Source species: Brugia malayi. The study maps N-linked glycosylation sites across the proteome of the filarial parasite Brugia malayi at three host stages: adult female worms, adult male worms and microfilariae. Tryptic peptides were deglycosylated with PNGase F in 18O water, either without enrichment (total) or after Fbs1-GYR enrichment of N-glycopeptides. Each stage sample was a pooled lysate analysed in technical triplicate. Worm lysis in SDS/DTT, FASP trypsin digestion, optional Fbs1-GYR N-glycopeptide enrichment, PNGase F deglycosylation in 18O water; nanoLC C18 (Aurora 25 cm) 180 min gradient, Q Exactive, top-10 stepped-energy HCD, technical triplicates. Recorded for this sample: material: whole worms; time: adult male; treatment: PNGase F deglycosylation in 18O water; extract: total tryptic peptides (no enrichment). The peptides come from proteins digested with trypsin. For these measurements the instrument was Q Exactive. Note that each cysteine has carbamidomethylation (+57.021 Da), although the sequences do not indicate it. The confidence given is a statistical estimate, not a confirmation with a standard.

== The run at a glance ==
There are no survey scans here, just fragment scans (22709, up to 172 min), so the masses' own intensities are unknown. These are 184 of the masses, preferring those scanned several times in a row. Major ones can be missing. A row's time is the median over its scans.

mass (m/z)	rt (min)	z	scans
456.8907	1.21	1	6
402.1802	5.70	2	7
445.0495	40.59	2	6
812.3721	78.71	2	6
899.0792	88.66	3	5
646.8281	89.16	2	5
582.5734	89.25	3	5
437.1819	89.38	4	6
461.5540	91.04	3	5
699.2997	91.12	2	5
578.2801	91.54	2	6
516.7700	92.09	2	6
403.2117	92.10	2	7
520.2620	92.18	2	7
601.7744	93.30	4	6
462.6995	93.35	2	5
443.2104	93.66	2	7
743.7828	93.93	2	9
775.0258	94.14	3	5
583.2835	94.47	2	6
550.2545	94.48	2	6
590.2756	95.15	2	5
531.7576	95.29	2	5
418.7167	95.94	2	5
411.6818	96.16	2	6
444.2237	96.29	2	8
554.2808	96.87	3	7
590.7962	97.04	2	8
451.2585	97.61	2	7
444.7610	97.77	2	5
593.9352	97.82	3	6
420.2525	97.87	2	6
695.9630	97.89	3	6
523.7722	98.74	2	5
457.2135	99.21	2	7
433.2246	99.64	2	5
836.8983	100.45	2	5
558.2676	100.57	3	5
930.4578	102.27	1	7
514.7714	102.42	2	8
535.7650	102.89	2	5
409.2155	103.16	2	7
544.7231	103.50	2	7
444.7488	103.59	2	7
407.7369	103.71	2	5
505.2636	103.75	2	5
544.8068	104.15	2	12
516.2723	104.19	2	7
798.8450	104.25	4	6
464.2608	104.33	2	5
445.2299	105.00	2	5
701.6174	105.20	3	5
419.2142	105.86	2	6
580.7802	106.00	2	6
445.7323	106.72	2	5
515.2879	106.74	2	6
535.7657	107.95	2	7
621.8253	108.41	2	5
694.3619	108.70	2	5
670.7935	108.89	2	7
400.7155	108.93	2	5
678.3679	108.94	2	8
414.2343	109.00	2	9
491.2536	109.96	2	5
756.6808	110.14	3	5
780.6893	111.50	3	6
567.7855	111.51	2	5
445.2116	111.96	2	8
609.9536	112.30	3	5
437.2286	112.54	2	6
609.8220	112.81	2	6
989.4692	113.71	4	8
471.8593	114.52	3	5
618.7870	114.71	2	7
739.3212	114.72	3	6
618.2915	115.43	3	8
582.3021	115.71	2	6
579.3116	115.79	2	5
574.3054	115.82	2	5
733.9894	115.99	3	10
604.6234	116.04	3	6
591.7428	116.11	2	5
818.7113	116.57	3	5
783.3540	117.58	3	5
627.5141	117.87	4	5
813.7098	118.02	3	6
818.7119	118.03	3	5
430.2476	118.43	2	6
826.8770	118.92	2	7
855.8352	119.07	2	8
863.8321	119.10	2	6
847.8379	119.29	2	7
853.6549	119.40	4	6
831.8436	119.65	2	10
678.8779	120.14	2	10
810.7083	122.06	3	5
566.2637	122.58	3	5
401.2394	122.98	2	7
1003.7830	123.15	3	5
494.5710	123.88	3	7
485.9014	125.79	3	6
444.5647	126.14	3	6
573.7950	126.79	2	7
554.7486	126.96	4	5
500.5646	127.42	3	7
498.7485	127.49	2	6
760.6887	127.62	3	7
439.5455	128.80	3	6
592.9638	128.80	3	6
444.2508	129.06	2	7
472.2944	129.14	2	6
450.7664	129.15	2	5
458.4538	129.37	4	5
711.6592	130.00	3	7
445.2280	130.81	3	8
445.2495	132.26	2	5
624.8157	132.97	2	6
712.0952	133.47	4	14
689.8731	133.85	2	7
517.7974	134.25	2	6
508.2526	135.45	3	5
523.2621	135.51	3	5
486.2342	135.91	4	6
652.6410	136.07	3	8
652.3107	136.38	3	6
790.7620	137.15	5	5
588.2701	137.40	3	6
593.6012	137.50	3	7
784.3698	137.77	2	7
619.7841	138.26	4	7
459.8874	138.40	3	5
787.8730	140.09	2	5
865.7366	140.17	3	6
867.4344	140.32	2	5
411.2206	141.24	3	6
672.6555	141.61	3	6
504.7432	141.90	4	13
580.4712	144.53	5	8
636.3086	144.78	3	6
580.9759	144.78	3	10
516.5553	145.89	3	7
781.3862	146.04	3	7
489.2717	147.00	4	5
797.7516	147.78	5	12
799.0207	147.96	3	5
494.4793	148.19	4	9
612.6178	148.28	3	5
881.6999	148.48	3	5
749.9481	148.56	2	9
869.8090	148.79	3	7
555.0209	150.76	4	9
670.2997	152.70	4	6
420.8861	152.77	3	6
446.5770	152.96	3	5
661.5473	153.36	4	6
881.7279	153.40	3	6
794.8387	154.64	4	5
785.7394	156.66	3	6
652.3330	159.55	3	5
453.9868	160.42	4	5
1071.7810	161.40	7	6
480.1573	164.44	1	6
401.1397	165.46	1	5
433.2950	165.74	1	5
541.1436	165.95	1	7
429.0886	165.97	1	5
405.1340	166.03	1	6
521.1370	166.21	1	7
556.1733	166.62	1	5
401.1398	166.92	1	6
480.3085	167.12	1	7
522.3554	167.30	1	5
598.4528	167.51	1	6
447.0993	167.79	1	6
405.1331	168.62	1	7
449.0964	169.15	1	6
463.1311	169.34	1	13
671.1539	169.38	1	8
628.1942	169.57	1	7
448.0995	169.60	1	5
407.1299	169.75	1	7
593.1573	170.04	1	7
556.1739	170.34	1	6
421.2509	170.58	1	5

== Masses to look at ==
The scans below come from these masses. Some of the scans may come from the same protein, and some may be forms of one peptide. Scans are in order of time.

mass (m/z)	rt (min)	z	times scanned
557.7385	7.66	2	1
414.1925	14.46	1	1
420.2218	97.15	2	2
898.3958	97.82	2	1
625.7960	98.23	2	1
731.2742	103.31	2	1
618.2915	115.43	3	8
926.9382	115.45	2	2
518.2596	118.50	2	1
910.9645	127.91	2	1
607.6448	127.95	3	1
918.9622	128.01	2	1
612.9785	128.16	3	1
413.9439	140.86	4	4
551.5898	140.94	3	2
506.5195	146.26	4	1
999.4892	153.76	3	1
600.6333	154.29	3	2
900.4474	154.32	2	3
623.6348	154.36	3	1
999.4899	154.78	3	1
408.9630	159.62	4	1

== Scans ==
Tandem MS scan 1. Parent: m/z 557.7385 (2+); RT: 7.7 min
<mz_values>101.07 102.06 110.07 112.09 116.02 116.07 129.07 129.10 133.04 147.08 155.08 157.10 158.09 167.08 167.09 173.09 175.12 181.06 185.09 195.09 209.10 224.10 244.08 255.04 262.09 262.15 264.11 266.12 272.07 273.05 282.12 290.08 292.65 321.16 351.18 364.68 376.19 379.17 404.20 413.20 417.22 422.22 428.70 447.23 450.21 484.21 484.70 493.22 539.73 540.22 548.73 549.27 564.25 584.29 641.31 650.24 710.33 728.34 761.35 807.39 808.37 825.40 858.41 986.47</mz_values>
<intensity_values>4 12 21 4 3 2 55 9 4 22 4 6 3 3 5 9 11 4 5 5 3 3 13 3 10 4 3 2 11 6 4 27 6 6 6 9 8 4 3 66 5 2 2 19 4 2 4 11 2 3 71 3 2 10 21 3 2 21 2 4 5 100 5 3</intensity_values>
Interpretation: ECPSGHANSR - 0.99
From: Papain family cysteine protease containing protein (A0A8L7T363)
Fragment annotation:
102.06: a1
110.07: immonium H
112.09: immonium R-NH3
133.04: immonium C(cam)
157.10: internal PS-CO
158.09: y1-NH3
167.08: internal PS-H2O
167.09: internal GH-CO
175.12: y1
185.09: internal PS
195.09: internal GH
209.10: internal HA
262.09: a2
262.15: y2
264.11: internal SGH-H2O
266.12: internal GHA
272.07: b2-H2O
282.12: internal SGH
290.08: b2
292.65: y5++
321.16: y6++
364.68: y7++
376.19: y3
379.17: internal PSGH
404.20: y8-H2O++
413.20: y8++
447.23: y4
450.21: internal PSGHA
484.21: y9-H2O++
484.70: y9-NH3++
493.22: y9++
548.73: precursor-H2O++
564.25: internal PSGHAN
584.29: y5
641.31: y6
650.24: b6-H2O
710.33: y7-H2O
728.34: y7
807.39: y8-H2O
808.37: y8-NH3
825.40: y8

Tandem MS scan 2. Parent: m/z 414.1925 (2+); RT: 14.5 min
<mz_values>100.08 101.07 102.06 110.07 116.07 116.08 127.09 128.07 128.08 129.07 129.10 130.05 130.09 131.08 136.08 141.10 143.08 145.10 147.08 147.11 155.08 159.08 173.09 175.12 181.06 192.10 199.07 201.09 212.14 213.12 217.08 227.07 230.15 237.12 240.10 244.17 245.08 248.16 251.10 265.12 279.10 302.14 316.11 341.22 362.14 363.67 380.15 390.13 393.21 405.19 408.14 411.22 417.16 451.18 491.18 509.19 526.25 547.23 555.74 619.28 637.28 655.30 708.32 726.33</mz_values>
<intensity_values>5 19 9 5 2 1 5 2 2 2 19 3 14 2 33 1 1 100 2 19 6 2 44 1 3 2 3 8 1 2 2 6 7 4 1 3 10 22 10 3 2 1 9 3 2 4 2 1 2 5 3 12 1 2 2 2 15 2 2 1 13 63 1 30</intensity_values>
Interpretation: TAEDYTK - 0.99
From: E2 ubiquitin-conjugating enzyme (A0A8L7T8Z8)
Fragment annotation:
102.06: immonium E
129.10: y1-H2O
130.09: y1-NH3
136.08: immonium Y
145.10: a2
147.11: y1
155.08: b2-H2O
173.09: b2
201.09: internal AE
217.08: internal ED-CO
227.07: internal ED-H2O
230.15: y2-H2O
237.12: internal YT-CO
245.08: internal ED
248.16: y2
251.10: internal DY-CO
265.12: internal YT
279.10: internal DY
302.14: b3
316.11: internal AED
362.14: internal DYT-H2O
363.67: y6++
380.15: internal DYT
390.13: internal EDY-H2O
393.21: y3-H2O
405.19: precursor-H2O++
408.14: internal EDY
411.22: y3
417.16: b4
509.19: internal EDYT
526.25: y4
637.28: y5-H2O
655.30: y5
708.32: y6-H2O
726.33: y6

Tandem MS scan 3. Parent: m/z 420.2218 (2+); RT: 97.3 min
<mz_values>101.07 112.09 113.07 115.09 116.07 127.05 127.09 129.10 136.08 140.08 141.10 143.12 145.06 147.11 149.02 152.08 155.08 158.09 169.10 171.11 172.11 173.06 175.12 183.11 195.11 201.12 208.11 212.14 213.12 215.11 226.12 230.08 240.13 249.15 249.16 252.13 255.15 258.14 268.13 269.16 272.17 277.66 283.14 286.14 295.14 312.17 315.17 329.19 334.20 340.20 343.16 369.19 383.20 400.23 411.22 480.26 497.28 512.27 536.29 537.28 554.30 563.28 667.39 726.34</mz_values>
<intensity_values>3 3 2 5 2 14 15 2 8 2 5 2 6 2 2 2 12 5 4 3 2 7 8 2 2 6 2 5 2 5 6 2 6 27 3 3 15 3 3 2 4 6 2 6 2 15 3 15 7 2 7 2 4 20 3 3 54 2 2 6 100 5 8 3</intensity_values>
Interpretation: GDIGPAGPR - 0.99
From: BMA-LET-2 (Bma-let-2, A0A4E9F237)
Fragment annotation:
112.09: immonium R-NH3
127.09: internal GP-CO
141.10: internal PA-CO
143.12: internal IG-CO
145.06: a2
155.08: internal GP
158.09: y1-NH3
169.10: internal PA
171.11: internal IG
173.06: b2
175.12: y1
226.12: internal GPA
249.15: y5++
255.15: y2-NH3
258.14: a3
268.13: b3-H2O
272.17: y2
277.66: y6++
283.14: internal GPAG
286.14: b3
312.17: y3-NH3
315.17: a4
329.19: y3
334.20: y7++
343.16: b4
383.20: y4-NH3
400.23: y4
411.22: precursor-H2O++
480.26: y5-NH3
497.28: y5
537.28: y6-NH3
554.30: y6
667.39: y7

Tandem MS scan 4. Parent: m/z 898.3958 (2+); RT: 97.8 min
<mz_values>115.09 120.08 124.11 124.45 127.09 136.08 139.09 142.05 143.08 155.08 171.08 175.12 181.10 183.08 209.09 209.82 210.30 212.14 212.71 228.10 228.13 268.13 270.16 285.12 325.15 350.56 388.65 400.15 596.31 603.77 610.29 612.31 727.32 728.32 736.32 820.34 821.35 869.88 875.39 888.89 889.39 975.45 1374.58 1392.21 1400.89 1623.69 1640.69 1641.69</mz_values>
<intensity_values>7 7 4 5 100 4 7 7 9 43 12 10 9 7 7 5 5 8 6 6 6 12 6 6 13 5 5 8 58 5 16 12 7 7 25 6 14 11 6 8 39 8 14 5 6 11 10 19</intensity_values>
Interpretation: GPP[+15.9949]GPP[+15.9949]GGGDFTDGPP[+15.9949]GP[+15.9949]R - 0.20; else GPP[+15.9949]GPP[+15.9949]GGGDFTDGP[+15.9949]P[+15.9949]GPR - 0.15; else another sequence or form - 0.65
From: BMA-LET-2 (Bma-let-2, A0A4E9F237), if the peptide is right
Fragment annotation under the best match:
120.08: immonium F
127.09: a2
143.08: internal P[+15.9949]G-CO
155.08: b2
171.08: internal P[+15.9949]G
175.12: y1
228.10: internal P[+15.9949]GG
268.13: b3
270.16: y2-H2O
285.12: internal P[+15.9949]GGG
325.15: b4
400.15: internal P[+15.9949]GGGD
612.31: y6
727.32: y15-H2O++
736.32: y15++
869.88: y18++
889.39: precursor-H2O++
975.45: y9
1374.58: y14
1623.69: y17-H2O

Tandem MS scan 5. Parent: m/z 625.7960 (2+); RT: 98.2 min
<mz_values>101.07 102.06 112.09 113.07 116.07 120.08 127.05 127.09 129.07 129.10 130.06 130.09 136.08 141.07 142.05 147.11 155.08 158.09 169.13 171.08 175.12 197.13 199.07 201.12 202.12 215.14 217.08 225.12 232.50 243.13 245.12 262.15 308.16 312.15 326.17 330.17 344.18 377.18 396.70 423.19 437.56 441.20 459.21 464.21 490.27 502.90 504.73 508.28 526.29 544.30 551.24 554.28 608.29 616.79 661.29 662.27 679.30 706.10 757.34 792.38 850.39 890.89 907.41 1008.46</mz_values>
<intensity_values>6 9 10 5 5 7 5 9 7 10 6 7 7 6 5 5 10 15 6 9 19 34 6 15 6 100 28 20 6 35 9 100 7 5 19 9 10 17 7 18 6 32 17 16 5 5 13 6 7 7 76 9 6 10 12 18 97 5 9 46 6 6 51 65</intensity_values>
Interpretation: ELTDIQSSDSR - 0.99
From: E2 ubiquitin-conjugating enzyme (A0A8L7T8Z8)
Fragment annotation:
101.07: immonium Q
102.06: a1
112.09: immonium R-NH3
158.09: y1-NH3
175.12: y1
199.07: internal TD-H2O
215.14: a2
217.08: internal TD
225.12: b2-H2O
243.13: b2
245.12: y2-NH3
262.15: y2
312.15: internal LTD-H2O
326.17: b3-H2O
330.17: internal LTD
344.18: b3
377.18: y3
396.70: y7++
441.20: b4-H2O
459.21: b4
464.21: y4
504.73: y9++
551.24: y5
554.28: b5-H2O
616.79: precursor-H2O++
661.29: y6-H2O
662.27: y6-NH3
679.30: y6
792.38: y7
907.41: y8
1008.46: y9

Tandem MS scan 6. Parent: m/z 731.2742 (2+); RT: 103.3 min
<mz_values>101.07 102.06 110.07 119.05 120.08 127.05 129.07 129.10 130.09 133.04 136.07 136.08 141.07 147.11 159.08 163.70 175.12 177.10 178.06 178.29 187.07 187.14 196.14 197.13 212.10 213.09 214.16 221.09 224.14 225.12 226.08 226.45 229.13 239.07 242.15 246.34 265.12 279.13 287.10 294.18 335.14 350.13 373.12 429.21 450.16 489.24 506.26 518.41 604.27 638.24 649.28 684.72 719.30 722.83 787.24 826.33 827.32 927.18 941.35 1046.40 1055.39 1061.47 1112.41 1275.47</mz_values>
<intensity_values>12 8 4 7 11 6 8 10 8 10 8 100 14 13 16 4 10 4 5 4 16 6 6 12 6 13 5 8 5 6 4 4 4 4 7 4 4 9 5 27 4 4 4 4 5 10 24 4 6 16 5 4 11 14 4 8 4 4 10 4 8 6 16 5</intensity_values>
Interpretation: GEYGNDCCPDFK - 0.99
From: Papain family cysteine protease containing protein (A0A8L7T363)
Fragment annotation:
102.06: immonium E
120.08: immonium F
129.10: y1-H2O
130.09: y1-NH3
133.04: immonium C(cam)
136.08: immonium Y
147.11: y1
159.08: a2
187.07: b2
213.09: internal PD
221.09: internal YG
287.10: internal GND
294.18: y2
335.14: internal YGN
350.13: b3
373.12: internal CPD
450.16: internal YGND
506.26: y4
638.24: y10++
826.33: y6
941.35: y7
1055.39: y8
1112.41: y9
1275.47: y10

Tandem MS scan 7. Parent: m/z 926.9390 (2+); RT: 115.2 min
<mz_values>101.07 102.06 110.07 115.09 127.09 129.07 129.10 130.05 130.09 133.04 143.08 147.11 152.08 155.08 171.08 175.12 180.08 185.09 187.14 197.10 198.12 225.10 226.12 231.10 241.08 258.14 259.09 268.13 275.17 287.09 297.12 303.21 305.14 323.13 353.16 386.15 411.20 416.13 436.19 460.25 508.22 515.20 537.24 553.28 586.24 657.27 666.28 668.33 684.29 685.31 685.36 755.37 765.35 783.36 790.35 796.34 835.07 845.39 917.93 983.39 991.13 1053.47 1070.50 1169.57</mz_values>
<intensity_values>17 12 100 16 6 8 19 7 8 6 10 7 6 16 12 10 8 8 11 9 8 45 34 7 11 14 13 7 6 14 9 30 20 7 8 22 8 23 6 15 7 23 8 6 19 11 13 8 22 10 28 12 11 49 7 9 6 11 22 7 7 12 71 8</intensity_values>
Interpretation: HSQTTEVPQCPQGQQK - 0.90
From: BMA-LET-2 (Bma-let-2, A0A4E9F237)
Fragment annotation:
101.07: immonium Q
102.06: immonium E
110.07: immonium H
129.10: y1-H2O
130.09: y1-NH3
133.04: immonium C(cam)
147.11: y1
197.10: a2
198.12: internal PQ-CO
225.10: b2
226.12: internal PQ
231.10: internal TE
258.14: y2-NH3
275.17: y2
353.16: b3
386.15: internal PQC
411.20: internal PQGQ
436.19: b4-H2O
460.25: y4
537.24: b5-H2O
666.28: b6-H2O
668.33: y6-NH3
684.29: b6
685.36: y6
755.37: a7
765.35: b7-H2O
783.36: b7
845.39: y7
917.93: precursor-H2O++
1053.47: y9-NH3
1070.50: y9
1169.57: y10

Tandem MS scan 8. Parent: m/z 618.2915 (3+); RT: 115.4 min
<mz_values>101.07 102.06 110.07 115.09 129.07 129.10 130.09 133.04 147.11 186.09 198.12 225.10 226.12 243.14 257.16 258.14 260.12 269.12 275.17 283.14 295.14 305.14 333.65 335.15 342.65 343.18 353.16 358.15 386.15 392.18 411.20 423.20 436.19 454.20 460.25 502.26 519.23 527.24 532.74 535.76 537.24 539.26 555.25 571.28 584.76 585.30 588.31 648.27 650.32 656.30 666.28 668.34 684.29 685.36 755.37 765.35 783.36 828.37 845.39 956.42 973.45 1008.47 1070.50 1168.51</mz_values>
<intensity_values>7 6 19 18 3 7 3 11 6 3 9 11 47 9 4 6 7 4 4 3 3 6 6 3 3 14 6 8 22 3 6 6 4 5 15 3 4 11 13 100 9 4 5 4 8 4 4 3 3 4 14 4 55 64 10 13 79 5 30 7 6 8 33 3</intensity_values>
The same neutral mass as scan 7, in a different charge state and at about the same time. Recurring here: that scan's b6, b7, y1, y2, y4, y6, y7 and y9.
Interpretation: HSQTTEVPQCPQGQQK - 0.99
From: BMA-LET-2 (Bma-let-2, A0A4E9F237)
Fragment annotation:
101.07: immonium Q
102.06: immonium E
110.07: immonium H
129.10: y1-H2O
130.09: y1-NH3
133.04: immonium C(cam)
147.11: y1
186.09: internal QG
198.12: internal PQ-CO
225.10: b2
226.12: internal PQ
257.16: y2-H2O
258.14: y2-NH3
269.12: b5-H2O++
275.17: y2
283.14: internal PQG
333.65: b6-H2O++
335.15: b3-H2O
342.65: b6++
343.18: y6++
353.16: b3
386.15: internal PQC
392.18: b7++
411.20: internal PQGQ
423.20: y7++
436.19: b4-H2O
454.20: b4
460.25: y4
527.24: y9-NH3++
535.76: y9++
537.24: b5-H2O
539.26: internal PQGQQ
555.25: b5
571.28: y5-NH3
584.76: b10++
588.31: y5
656.30: a6
666.28: b6-H2O
668.34: y6-NH3
684.29: b6
685.36: y6
755.37: a7
765.35: b7-H2O
783.36: b7
828.37: y7-NH3
845.39: y7
956.42: y8-NH3
973.45: y8
1008.47: b9
1070.50: y9
1168.51: b10

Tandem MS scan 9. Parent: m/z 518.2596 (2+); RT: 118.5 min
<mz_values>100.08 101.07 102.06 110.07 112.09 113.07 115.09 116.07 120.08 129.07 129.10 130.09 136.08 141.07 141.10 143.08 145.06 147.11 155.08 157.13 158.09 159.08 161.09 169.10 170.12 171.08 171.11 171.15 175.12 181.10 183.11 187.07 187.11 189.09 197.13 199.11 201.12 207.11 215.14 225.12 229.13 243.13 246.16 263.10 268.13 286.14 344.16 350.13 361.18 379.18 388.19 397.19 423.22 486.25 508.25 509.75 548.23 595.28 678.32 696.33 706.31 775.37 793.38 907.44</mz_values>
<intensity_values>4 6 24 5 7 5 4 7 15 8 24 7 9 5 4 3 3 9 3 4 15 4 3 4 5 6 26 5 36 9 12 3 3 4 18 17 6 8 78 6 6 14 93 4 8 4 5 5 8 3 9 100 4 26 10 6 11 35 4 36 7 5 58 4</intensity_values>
Interpretation: ELPTSFDAR - 0.99
From: Papain family cysteine protease containing protein (A0A8L7T363)
Fragment annotation:
102.06: a1
112.09: immonium R-NH3
120.08: immonium F
158.09: y1-NH3
159.08: internal DA-CO
161.09: internal TS-CO
171.08: internal TS-H2O
171.11: internal PT-CO
175.12: y1
181.10: internal PT-H2O
187.07: internal DA
189.09: internal TS
199.11: internal PT
215.14: a2
225.12: b2-H2O
229.13: y2-NH3
243.13: b2
246.16: y2
263.10: internal FD
268.13: internal PTS-H2O
286.14: internal PTS
344.16: y3-NH3
350.13: internal SFD
361.18: y3
388.19: y7-H2O++
397.19: y7++
423.22: b4-H2O
508.25: y4
548.23: internal PTSFD
595.28: y5
678.32: y6-H2O
696.33: y6
775.37: y7-H2O
793.38: y7

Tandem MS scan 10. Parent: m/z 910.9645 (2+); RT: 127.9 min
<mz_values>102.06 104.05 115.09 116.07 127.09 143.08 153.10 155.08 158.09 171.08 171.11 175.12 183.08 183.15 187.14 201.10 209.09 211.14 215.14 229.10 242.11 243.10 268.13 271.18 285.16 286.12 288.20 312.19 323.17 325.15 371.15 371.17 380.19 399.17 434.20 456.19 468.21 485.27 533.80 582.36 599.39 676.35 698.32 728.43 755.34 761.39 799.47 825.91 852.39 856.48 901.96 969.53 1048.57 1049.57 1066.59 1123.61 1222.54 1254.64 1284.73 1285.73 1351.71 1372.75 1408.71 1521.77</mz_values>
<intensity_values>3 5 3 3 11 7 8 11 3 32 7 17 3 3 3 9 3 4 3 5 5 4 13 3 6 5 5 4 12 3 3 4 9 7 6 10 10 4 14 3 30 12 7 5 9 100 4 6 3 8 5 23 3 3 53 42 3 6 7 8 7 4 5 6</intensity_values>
Interpretation: IGEP[+15.9949]GPMGPP[+15.9949]GAEPLTLR - 0.90
From: BMA-LET-2 (Bma-let-2, A0A4E9F237)
Fragment annotation:
102.06: immonium E
104.05: immonium M
127.09: internal GP-CO
143.08: internal P[+15.9949]G-CO
153.10: b2-H2O
155.08: internal GP
158.09: y1-NH3
171.08: internal P[+15.9949]G
171.11: b2
175.12: y1
183.15: internal PL-CO
187.14: internal LT-CO
201.10: internal PM-CO
211.14: internal PL
215.14: internal LT
229.10: internal PM
242.11: internal P[+15.9949]GA
243.10: internal EP[+15.9949]
268.13: internal P[+15.9949]GP
271.18: y2-NH3
286.12: internal GPM
288.20: y2
312.19: internal PLT
325.15: internal GPP[+15.9949]G
371.15: internal P[+15.9949]GAE
399.17: internal P[+15.9949]GPM
456.19: internal P[+15.9949]GPMG
468.21: internal PP[+15.9949]GAE
485.27: y9++
533.80: y10++
582.36: y5-NH3
599.39: y5
676.35: y13++
698.32: b7
728.43: y6
755.34: b8
761.39: y15++
799.47: y7
825.91: y16++
852.39: b9
856.48: y8
901.96: precursor-H2O++
969.53: y9
1048.57: y10-H2O
1049.57: y10-NH3
1066.59: y10
1123.61: y11
1222.54: b13
1254.64: y12
1351.71: y13
1408.71: y14
1521.77: y15

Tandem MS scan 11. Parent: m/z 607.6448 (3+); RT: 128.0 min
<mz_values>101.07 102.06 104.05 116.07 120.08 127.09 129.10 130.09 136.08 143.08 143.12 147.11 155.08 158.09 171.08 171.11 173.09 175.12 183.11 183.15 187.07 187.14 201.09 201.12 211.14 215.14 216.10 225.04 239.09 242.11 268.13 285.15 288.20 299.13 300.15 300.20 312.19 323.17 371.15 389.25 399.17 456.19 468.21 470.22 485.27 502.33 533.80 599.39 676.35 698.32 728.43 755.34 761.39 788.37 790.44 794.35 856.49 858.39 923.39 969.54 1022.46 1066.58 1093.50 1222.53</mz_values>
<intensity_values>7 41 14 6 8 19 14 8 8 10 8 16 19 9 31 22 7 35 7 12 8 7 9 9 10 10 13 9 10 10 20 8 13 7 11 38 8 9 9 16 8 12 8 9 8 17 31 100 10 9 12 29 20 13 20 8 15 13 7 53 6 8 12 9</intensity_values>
Same neutral mass as scan 10, in a different charge state and at about the same time. The peaks in common include that scan's y6, y8, y9, y9++, y10, y10++, y13++ and y15++.
Interpretation: IGEP[+15.9949]GPMGPP[+15.9949]GAEPLTLR - 0.75; else another sequence or form - 0.25
From: BMA-LET-2 (Bma-let-2, A0A4E9F237), if the peptide is right
Fragment annotation:
102.06: immonium E
104.05: immonium M
127.09: internal GP-CO
143.08: internal P[+15.9949]G-CO
143.12: a2
155.08: internal GP
158.09: y1-NH3
171.08: internal P[+15.9949]G
171.11: b2
173.09: internal AE-CO
175.12: y1
183.15: internal PL-CO
187.07: internal GE
187.14: internal LT-CO
201.09: internal AE
211.14: internal PL
215.14: internal LT
242.11: internal P[+15.9949]GA
268.13: internal P[+15.9949]GP
288.20: y2
300.15: b3
300.20: y5++
312.19: internal PLT
371.15: internal P[+15.9949]GAE
389.25: y3
399.17: internal P[+15.9949]GPM
456.19: internal P[+15.9949]GPMG
468.21: internal PP[+15.9949]GAE
470.22: b5
485.27: y9++
502.33: y4
533.80: y10++
599.39: y5
676.35: y13++
698.32: b7
728.43: y6
755.34: b8
761.39: y15++
856.49: y8
969.54: y9
1022.46: b11
1066.58: y10
1093.50: b12
1222.53: b13

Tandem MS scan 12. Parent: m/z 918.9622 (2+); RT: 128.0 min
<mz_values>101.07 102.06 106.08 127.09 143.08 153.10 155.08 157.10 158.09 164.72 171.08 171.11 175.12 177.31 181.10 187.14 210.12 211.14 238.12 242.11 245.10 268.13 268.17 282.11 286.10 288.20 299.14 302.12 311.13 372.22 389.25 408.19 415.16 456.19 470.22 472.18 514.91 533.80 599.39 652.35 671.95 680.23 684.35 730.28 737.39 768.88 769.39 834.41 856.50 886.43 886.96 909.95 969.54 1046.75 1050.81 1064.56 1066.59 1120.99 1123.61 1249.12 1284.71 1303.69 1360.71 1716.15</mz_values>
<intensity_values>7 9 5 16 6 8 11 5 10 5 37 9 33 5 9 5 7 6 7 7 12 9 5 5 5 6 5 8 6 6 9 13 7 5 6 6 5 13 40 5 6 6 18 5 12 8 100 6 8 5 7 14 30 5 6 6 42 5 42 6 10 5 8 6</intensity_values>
Compared with scan 10, this peptide measures about 16.00 Da heavier. Shared peaks include scan 10's y1, y2, y5, y8, y9, y10, y10++ and y11. Shifted by that mass, divided by the ion's charge: scan 10's y13++ to 684.35, y15++ to 769.39.
Interpretation: IGEP[+15.9949]GPM[+15.9949]GPP[+15.9949]GAEPLTLR - 0.50; else IGEP[+15.9949]GP[+15.9949]MGPP[+15.9949]GAEPLTLR - 0.20; else another sequence or form - 0.30
From: BMA-LET-2 (Bma-let-2, A0A4E9F237), if the peptide is right
Fragment annotation under the best match:
102.06: immonium E
127.09: internal GP-CO
143.08: internal P[+15.9949]G-CO
153.10: b2-H2O
155.08: internal GP
158.09: y1-NH3
171.08: internal P[+15.9949]G
171.11: b2
175.12: y1
211.14: internal PL
242.11: internal P[+15.9949]GA
245.10: internal PM[+15.9949]
268.13: internal P[+15.9949]GP
288.20: y2
302.12: internal GPM[+15.9949]
372.22: y3-NH3
389.25: y3
415.16: internal P[+15.9949]GPM[+15.9949]
470.22: b5
472.18: internal P[+15.9949]GPM[+15.9949]G
533.80: y10++
599.39: y5
652.35: y13-CH4SO++
684.35: y13++
737.39: y15-CH4SO++
769.39: y15++
856.50: y8
886.96: precursor-CH4SO++
909.95: precursor-H2O++
969.54: y9
1066.59: y10
1123.61: y11

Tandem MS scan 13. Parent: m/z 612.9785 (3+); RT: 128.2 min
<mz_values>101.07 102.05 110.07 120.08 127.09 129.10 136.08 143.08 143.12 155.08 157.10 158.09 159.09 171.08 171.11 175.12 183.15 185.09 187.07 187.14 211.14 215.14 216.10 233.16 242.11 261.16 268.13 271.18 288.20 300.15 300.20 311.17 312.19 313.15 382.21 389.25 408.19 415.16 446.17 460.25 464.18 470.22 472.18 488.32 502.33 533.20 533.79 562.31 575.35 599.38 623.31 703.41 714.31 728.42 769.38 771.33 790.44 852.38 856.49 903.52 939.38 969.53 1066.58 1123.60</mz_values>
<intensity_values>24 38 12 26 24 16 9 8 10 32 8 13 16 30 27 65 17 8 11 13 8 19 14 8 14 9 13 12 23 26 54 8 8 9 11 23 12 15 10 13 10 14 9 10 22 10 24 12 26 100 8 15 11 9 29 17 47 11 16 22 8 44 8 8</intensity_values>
Interpretation: IGEP[+15.9949]GP[+15.9949]MGPP[+15.9949]GAEPLTLR - 0.40; else IGEP[+15.9949]GPM[+15.9949]GPP[+15.9949]GAEPLTLR - 0.35; else another sequence or form - 0.25
From: BMA-LET-2 (Bma-let-2, A0A4E9F237), if the peptide is right
Fragment annotation under the best match:
102.05: immonium E
127.09: internal GP-CO
143.08: internal P[+15.9949]G-CO
143.12: a2
155.08: internal GP
158.09: y1-NH3
171.08: internal P[+15.9949]G
171.11: b2
175.12: y1
183.15: internal PL-CO
187.07: internal GE
187.14: internal LT-CO
211.14: internal PL
215.14: internal LT
242.11: internal P[+15.9949]GA
268.13: internal GPP[+15.9949]
271.18: y2-NH3
288.20: y2
300.15: b3
300.20: y5++
312.19: internal PLT
389.25: y3
415.16: internal P[+15.9949]GP[+15.9949]M
470.22: b5
472.18: internal P[+15.9949]GP[+15.9949]MG
502.33: y4
533.79: y10++
562.31: y11++
599.38: y5
714.31: b7
728.42: y6
769.38: y15++
771.33: b8
856.49: y8
969.53: y9
1066.58: y10
1123.60: y11

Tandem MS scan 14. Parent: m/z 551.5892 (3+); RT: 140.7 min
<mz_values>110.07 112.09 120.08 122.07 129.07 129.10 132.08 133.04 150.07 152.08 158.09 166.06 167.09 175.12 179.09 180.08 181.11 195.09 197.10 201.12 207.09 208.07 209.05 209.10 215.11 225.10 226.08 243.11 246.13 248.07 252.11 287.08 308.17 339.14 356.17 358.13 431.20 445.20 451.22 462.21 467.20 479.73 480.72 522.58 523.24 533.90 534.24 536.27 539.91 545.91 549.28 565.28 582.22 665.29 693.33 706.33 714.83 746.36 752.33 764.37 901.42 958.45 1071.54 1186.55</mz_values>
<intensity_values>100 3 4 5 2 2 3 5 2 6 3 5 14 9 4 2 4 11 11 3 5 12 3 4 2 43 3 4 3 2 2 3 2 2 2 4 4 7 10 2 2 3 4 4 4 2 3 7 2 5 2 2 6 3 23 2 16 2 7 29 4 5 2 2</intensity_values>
Interpretation: SHNQDLGHAGSCLTR - 0.99
From: BMA-LET-2 (Bma-let-2, A0A4E9F237)
Fragment annotation:
110.07: immonium H
112.09: immonium R-NH3
129.07: internal AG
133.04: immonium C(cam)
158.09: y1-NH3
167.09: internal GH-CO
175.12: y1
181.11: internal HA-CO
195.09: internal GH
197.10: a2
207.09: b2-H2O
209.10: internal HA
215.11: internal NQ-CO
225.10: b2
243.11: internal NQ
248.07: internal SC
252.11: internal HN
308.17: internal LGH
339.14: b3
358.13: internal NQD
445.20: b8++
451.22: y8++
467.20: b4
479.73: y9++
480.72: b9++
522.58: y14+++
536.27: y10++
545.91: precursor-NH3+++
549.28: y4
582.22: b5
693.33: y6
706.33: y13-NH3++
714.83: y13++
746.36: y7-H2O
752.33: b7
764.37: y7
901.42: y8
958.45: y9
1071.54: y10

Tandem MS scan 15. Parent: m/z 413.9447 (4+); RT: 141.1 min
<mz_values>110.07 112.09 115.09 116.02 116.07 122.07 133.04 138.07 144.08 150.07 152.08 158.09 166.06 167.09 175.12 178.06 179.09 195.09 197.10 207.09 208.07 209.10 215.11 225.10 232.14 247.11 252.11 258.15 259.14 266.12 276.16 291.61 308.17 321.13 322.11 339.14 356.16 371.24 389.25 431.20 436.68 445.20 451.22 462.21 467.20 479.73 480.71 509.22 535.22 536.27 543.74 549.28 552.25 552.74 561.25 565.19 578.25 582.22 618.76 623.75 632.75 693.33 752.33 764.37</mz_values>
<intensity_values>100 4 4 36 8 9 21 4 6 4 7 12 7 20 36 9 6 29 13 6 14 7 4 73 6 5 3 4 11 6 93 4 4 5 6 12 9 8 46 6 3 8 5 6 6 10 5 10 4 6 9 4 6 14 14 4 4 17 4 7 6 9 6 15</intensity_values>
Same neutral mass as scan 14, at another charge and at about the same time. The peaks in common include scan 14's b9++, y1, y4, y6, y7, y8++, y9++ and y10++.
Interpretation: SHNQDLGHAGSCLTR - 0.99
From: BMA-LET-2 (Bma-let-2, A0A4E9F237)
Fragment annotation:
110.07: immonium H
112.09: immonium R-NH3
133.04: immonium C(cam)
158.09: y1-NH3
167.09: internal GH-CO
175.12: y1
195.09: internal GH
197.10: a2
207.09: b2-H2O
209.10: internal HA
225.10: b2
252.11: internal HN
258.15: y2-H2O
259.14: y2-NH3
266.12: internal GHA
276.16: y2
291.61: b5++
308.17: internal LGH
321.13: b3-H2O
322.11: b3-NH3
339.14: b3
371.24: y3-H2O
389.25: y3
436.68: b8-NH3++
445.20: b8++
451.22: y8++
467.20: b4
479.73: y9++
480.71: b9++
509.22: b10++
536.27: y10++
543.74: b11-H2O++
549.28: y4
552.74: b11++
565.19: b5-NH3
582.22: b5
623.75: b12-H2O++
632.75: b12++
693.33: y6
752.33: b7
764.37: y7

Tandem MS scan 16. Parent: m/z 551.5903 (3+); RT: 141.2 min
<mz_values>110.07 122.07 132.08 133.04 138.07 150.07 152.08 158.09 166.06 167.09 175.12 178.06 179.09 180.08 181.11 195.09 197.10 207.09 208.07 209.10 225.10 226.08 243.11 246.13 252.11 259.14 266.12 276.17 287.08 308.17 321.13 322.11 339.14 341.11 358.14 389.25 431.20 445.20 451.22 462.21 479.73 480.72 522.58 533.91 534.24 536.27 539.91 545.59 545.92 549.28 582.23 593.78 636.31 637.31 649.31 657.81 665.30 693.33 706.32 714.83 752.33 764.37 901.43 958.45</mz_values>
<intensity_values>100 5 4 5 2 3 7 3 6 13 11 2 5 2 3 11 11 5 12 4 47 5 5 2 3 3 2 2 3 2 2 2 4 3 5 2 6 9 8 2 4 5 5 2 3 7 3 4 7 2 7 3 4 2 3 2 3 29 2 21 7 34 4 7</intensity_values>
The same neutral mass as scan 15, in a different charge state and at about the same time. Recurring here: scan 15's y2, y3, y4, y6, y7, y8++, y9++ and y10++.
Interpretation: SHNQDLGHAGSCLTR - 0.99
From: BMA-LET-2 (Bma-let-2, A0A4E9F237)
Fragment annotation:
110.07: immonium H
133.04: immonium C(cam)
158.09: y1-NH3
167.09: internal GH-CO
175.12: y1
181.11: internal HA-CO
195.09: internal GH
197.10: a2
207.09: b2-H2O
209.10: internal HA
225.10: b2
243.11: internal NQ
252.11: internal HN
259.14: y2-NH3
266.12: internal GHA
276.17: y2
308.17: internal LGH
321.13: b3-H2O
322.11: b3-NH3
339.14: b3
358.14: internal NQD
389.25: y3
445.20: b8++
451.22: y8++
479.73: y9++
480.72: b9++
522.58: y14+++
536.27: y10++
545.59: precursor-H2O+++
545.92: precursor-NH3+++
549.28: y4
582.23: b5
593.78: y11++
636.31: y5
649.31: y12-NH3++
657.81: y12++
693.33: y6
706.32: y13-NH3++
714.83: y13++
752.33: b7
764.37: y7
901.43: y8
958.45: y9

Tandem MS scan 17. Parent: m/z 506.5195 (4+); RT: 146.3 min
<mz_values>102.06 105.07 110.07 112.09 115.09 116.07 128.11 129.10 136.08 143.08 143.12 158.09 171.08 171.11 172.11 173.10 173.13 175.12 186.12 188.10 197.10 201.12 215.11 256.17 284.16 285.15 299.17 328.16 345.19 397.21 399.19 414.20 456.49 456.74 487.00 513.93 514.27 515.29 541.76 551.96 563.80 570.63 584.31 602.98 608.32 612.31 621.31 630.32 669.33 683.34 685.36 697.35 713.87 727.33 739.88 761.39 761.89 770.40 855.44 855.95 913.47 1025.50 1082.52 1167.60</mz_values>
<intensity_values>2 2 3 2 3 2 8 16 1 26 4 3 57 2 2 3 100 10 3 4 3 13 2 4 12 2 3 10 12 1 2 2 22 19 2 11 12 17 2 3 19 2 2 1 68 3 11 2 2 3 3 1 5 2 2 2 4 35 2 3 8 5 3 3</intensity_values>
Interpretation: SIP[+15.9949]GLP[+15.9949]GKDGRP[+15.9949]GLDGLP[+15.9949]GR - 0.70; else another sequence or form - 0.30
From: BMA-LET-2 (Bma-let-2, A0A4E9F237), if the peptide is right
Fragment annotation:
112.09: immonium R-NH3
143.08: internal P[+15.9949]G-CO
143.12: internal GL-CO
158.09: y1-NH3
171.08: internal P[+15.9949]G
171.11: internal GL
173.10: y3++
173.13: a2
175.12: y1
186.12: internal GK
201.12: b2
215.11: y2-NH3
284.16: internal IP[+15.9949]G
299.17: internal P[+15.9949]GK
328.16: y3-NH3
345.19: y3
397.21: internal P[+15.9949]GLP[+15.9949]
399.19: internal P[+15.9949]GLD
414.20: internal P[+15.9949]GKD
456.49: y18++++
456.74: y18++++ isotope
513.93: y15+++
514.27: y15+++ isotope
515.29: y5
563.80: y11++
570.63: y17+++
608.32: y18+++
612.31: y6-H2O
621.31: y12++
630.32: y6
685.36: y13++
713.87: y14++
761.39: y15-H2O++
761.89: y15-NH3++
770.40: y15++
913.47: y9

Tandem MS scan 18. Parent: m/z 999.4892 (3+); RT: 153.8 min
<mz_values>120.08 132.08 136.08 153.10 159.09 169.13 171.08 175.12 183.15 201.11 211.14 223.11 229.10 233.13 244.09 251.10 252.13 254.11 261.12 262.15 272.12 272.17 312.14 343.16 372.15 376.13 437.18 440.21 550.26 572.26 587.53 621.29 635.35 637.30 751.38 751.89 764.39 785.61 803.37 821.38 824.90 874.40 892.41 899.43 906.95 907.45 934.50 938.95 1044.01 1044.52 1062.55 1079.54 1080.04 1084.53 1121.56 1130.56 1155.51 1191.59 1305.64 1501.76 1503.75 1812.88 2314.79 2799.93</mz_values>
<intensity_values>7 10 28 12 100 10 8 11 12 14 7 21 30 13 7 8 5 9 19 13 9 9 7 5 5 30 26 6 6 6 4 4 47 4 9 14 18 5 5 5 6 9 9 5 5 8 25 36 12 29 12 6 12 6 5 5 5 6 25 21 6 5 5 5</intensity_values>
Interpretation: SYWLSTTAPIPMM[+15.9949]PVNEQGIEPYISR - 0.90; else SYWLSTTAPIPM[+15.9949]MPVNEQGIEPYISR - 0.10
From: BMA-LET-2 (Bma-let-2, A0A4E9F237)
Fragment annotation under the best match:
136.08: immonium Y
159.09: immonium W
175.12: y1
183.15: internal PI-CO
201.11: internal PM-CO
211.14: internal PI
223.11: a2
229.10: internal PM
233.13: internal PY-CO
244.09: internal NE
251.10: b2
261.12: internal PY
262.15: y2
343.16: internal VNE
376.13: internal PMM[+15.9949]
437.18: b3
440.21: internal PVNE
550.26: b4
572.26: internal PMM[+15.9949]PV
635.35: y5
637.30: b5
751.38: y13++
751.89: y13++ isotope
764.39: y6
821.38: b7-H2O
824.90: y14++
892.41: b8-H2O
906.95: y16-CH4SO++
907.45: y16-CH4SO++ isotope
934.50: y8
938.95: y16++
1044.01: y18++
1062.55: y9
1079.54: y19++
1080.04: y19++ isotope
1191.59: y10
1305.64: y11
1501.76: y13
1812.88: y16-CH4SO

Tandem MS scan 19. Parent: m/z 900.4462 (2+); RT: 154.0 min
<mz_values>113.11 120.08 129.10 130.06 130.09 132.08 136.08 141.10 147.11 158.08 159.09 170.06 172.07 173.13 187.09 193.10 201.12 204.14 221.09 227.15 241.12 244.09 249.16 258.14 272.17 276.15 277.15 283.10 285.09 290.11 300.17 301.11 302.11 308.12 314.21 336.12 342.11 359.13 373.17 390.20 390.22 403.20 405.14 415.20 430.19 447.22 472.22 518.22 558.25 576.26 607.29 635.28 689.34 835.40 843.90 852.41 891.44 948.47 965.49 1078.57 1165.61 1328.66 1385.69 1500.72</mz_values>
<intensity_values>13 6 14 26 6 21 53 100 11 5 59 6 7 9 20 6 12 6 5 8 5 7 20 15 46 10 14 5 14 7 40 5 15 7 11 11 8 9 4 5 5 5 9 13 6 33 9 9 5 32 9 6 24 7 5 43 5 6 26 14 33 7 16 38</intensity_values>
Interpretation: LWDGYSLLYIEGNEK - 0.99
From: BMA-LET-2 (Bma-let-2, A0A4E9F237)
Fragment annotation:
129.10: y1-H2O
130.09: y1-NH3
136.08: immonium Y
147.11: y1
159.09: immonium W
172.07: internal GN
173.13: internal SL-CO
193.10: internal GY-CO
201.12: internal SL
221.09: internal GY
244.09: internal NE
249.16: internal LY-CO
258.14: y2-H2O
272.17: a2
276.15: y2
277.15: internal LY
283.10: internal EGN-H2O
290.11: internal GYS-H2O
300.17: b2
301.11: internal EGN
302.11: internal WD
308.12: internal GYS
314.21: internal SLL
336.12: internal DGY
359.13: internal WDG
373.17: y3-NH3
390.20: y3
415.20: b3
430.19: y4-NH3
447.22: y4
472.22: b4
558.25: y5-H2O
576.26: y5
607.29: a5
635.28: b5
689.34: y6
835.40: b7
843.90: y14++
852.41: y7
891.44: precursor-H2O++
948.47: b8
965.49: y8
1078.57: y9
1165.61: y10
1328.66: y11
1385.69: y12
1500.72: y13

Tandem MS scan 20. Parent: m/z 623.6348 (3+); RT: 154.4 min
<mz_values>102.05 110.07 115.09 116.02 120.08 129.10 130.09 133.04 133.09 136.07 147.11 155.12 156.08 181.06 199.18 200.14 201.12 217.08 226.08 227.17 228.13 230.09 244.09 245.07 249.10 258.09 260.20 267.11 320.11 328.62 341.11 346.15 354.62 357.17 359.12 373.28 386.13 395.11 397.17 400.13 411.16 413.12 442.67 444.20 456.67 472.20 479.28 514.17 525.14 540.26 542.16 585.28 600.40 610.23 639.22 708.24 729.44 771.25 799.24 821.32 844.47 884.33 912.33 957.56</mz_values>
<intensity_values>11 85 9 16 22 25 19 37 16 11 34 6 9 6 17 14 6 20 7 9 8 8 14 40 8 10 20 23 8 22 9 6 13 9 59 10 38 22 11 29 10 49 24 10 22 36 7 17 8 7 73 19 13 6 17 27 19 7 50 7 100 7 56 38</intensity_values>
Interpretation: CDHEPCLIDENLLLK - 0.99
From: Papain family cysteine protease containing protein (A0A8L7T363)
Fragment annotation:
102.05: immonium E
110.07: immonium H
129.10: y1-H2O
130.09: y1-NH3
133.04: a1
147.11: y1
199.18: internal LI-CO
200.14: internal NL-CO
217.08: internal DE-CO
226.08: internal EN-H2O
227.17: internal LI
228.13: internal NL
230.09: internal PC-CO
244.09: internal EN
245.07: internal DE
249.10: internal HE-H2O
258.09: internal PC
260.20: y2
267.11: internal HE
320.11: b5++
341.11: internal DEN-H2O
357.17: internal ENL
359.12: internal DEN
373.28: y3
395.11: b3-H2O
400.13: b6++
413.12: b3
456.67: b7++
472.20: internal IDEN
479.28: y8++
514.17: a4
542.16: b4
600.40: y5
639.22: b5
729.44: y6
771.25: a6
799.24: b6
844.47: y7
884.33: a7
912.33: b7
957.56: y8

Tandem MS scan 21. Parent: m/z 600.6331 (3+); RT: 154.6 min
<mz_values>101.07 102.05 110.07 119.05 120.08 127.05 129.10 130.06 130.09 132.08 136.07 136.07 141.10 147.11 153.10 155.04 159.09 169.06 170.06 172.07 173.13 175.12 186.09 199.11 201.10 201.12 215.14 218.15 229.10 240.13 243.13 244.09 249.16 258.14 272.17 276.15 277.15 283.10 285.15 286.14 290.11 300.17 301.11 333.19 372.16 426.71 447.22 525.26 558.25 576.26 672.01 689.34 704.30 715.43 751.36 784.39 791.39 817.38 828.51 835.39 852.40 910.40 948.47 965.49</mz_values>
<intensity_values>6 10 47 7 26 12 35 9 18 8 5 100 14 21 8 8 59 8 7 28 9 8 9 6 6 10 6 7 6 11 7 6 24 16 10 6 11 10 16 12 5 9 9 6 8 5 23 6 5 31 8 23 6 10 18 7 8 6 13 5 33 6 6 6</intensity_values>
Same neutral mass as scan 19, at another charge. The peaks in common include scan 19's b8, y1, y2, y4, y5, y6, y7 and y8.
Interpretation: LWDGYSLLYIEGNEK - 0.99
From: BMA-LET-2 (Bma-let-2, A0A4E9F237)
Fragment annotation:
102.05: immonium E
129.10: y1-H2O
130.09: y1-NH3
136.07: immonium Y
147.11: y1
159.09: immonium W
172.07: internal GN
173.13: internal SL-CO
201.12: internal SL
215.14: internal IE-CO
243.13: internal IE
244.09: internal NE
249.16: internal LY-CO
258.14: y2-H2O
272.17: a2
276.15: y2
277.15: internal LY
283.10: internal EGN-H2O
300.17: b2
301.11: internal EGN
426.71: y7++
447.22: y4
558.25: y5-H2O
576.26: y5
689.34: y6
704.30: b6-H2O
817.38: b7-H2O
835.39: b7
852.40: y7
948.47: b8
965.49: y8

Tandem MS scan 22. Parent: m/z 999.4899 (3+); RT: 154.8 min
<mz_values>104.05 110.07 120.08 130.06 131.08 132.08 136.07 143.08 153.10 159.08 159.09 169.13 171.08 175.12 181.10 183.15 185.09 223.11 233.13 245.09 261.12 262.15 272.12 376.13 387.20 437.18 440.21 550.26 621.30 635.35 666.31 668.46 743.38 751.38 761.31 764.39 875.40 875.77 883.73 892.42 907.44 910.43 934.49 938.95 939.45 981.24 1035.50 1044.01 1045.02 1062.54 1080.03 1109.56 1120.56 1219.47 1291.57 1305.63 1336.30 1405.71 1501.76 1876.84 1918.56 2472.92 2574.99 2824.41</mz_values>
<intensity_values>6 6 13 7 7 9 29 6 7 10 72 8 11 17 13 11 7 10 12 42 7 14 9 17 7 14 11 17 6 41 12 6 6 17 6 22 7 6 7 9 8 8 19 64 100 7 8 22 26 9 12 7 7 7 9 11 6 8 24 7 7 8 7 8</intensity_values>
Interpretation: SYWLSTTAPIPM[+15.9949]MPVNEQGIEPYISR - 0.50; else SYWLSTTAPIPMM[+15.9949]PVNEQGIEPYISR - 0.40
From: BMA-LET-2 (Bma-let-2, A0A4E9F237)
Fragment annotation under the best match:
104.05: immonium M
136.07: immonium Y
159.09: immonium W
175.12: y1
223.11: a2
233.13: internal PY-CO
245.09: internal PM[+15.9949]
261.12: internal PY
262.15: y2
376.13: internal PM[+15.9949]M
387.20: internal WLS
437.18: b3
440.21: internal PVNE
550.26: b4
635.35: y5
751.38: y13++
764.39: y6
892.42: b8-H2O
910.43: b8
934.49: y8
938.95: y16++
939.45: y16++ isotope
1035.50: y18-NH3++
1044.01: y18++
1062.54: y9
1120.56: b10
1305.63: y11
1501.76: y13

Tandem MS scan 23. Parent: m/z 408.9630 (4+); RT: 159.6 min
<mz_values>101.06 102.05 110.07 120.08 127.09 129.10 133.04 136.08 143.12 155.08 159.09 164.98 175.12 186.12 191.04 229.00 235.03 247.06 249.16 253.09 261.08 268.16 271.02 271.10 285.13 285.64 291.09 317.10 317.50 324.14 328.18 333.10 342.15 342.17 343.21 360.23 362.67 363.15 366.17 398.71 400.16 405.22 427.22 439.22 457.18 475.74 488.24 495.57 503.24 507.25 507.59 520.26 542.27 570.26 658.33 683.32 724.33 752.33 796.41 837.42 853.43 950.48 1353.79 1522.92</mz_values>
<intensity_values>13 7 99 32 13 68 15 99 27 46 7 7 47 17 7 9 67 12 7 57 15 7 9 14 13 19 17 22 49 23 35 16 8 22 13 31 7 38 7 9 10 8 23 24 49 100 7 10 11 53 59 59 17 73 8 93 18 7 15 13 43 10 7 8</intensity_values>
Interpretation: IGFHDIPGIYCGKR - 0.99
From: Papain family cysteine protease containing protein (A0A8L7T363)
Fragment annotation:
110.07: immonium H
120.08: immonium F
127.09: internal PG-CO
133.04: immonium C(cam)
136.08: immonium Y
143.12: a2
155.08: internal PG
175.12: y1
186.12: internal GK
253.09: internal HD
268.16: internal IPG
285.13: internal FH
285.64: b5++
317.50: y8+++
342.17: y5++
343.21: y3-NH3
360.23: y3
366.17: internal HDI
398.71: y6++
400.16: internal FHD
427.22: y7++
439.22: y11+++
457.18: internal GFHD
475.74: y8++
488.24: y12+++
503.24: y4-NH3
507.25: y13+++
507.59: y13+++ isotope
520.26: y4
542.27: a5
570.26: b5
658.33: y11++
683.32: y5
796.41: y6
837.42: b8
853.43: y7
950.48: y8

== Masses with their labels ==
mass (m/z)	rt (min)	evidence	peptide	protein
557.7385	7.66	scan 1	ECPSGHANSR	Papain family cysteine protease containing protein (A0A8L7T363)
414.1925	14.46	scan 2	TAEDYTK	E2 ubiquitin-conjugating enzyme (A0A8L7T8Z8)
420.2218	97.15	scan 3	GDIGPAGPR	Bma-let-2
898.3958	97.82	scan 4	GPP[+15.9949]GPP[+15.9949]GGGDFTDGPP[+15.9949]GP[+15.9949]R (only a guess)	Bma-let-2, if the peptide is right
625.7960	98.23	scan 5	ELTDIQSSDSR	E2 ubiquitin-conjugating enzyme (A0A8L7T8Z8)
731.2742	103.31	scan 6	GEYGNDCCPDFK	Papain family cysteine protease containing protein (A0A8L7T363)
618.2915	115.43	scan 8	HSQTTEVPQCPQGQQK	Bma-let-2
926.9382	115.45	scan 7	HSQTTEVPQCPQGQQK	Bma-let-2
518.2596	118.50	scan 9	ELPTSFDAR	Papain family cysteine protease containing protein (A0A8L7T363)
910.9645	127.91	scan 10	IGEP[+15.9949]GPMGPP[+15.9949]GAEPLTLR	Bma-let-2
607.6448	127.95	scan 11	IGEP[+15.9949]GPMGPP[+15.9949]GAEPLTLR (uncertain)	Bma-let-2, if the peptide is right
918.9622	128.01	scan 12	IGEP[+15.9949]GPM[+15.9949]GPP[+15.9949]GAEPLTLR (uncertain)	Bma-let-2, if the peptide is right
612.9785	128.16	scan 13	IGEP[+15.9949]GP[+15.9949]MGPP[+15.9949]GAEPLTLR (only a guess)	Bma-let-2, if the peptide is right
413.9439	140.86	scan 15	SHNQDLGHAGSCLTR	Bma-let-2
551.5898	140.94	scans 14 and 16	SHNQDLGHAGSCLTR	Bma-let-2
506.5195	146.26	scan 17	SIP[+15.9949]GLP[+15.9949]GKDGRP[+15.9949]GLDGLP[+15.9949]GR (uncertain)	Bma-let-2, if the peptide is right
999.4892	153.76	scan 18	SYWLSTTAPIPMM[+15.9949]PVNEQGIEPYISR (site uncertain)	Bma-let-2
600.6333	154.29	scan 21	LWDGYSLLYIEGNEK	Bma-let-2
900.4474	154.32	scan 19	LWDGYSLLYIEGNEK	Bma-let-2
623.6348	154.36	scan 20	CDHEPCLIDENLLLK	Papain family cysteine protease containing protein (A0A8L7T363)
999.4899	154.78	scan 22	SYWLSTTAPIPM[+15.9949]MPVNEQGIEPYISR (site uncertain)	Bma-let-2
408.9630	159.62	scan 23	IGFHDIPGIYCGKR	Papain family cysteine protease containing protein (A0A8L7T363)

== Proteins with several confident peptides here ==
- Scans 1, 6, 9, 20 and 23: 5 peptides of Papain family cysteine protease containing protein (A0A8L7T363). These scans cover residues 23-36, 67-78, 121-135, 185-193 and 301-310 of its 447 residues.
- Scans 2 and 5: 2 peptides of E2 ubiquitin-conjugating enzyme (A0A8L7T8Z8). These scans cover residues 11-21 and 140-146 of its 156 residues.
- Scans 3, 7, 8, 10, 14, 15, 16, 18, 19, 21 and 22: 6 peptides of BMA-LET-2 (Bma-let-2, A0A4E9F237). These scans cover residues 198-206, 1425-1442, 1539-1584 and 1608-1633 of its 1765 residues. Scans 4, 11, 12, 13 and 17 may belong here too.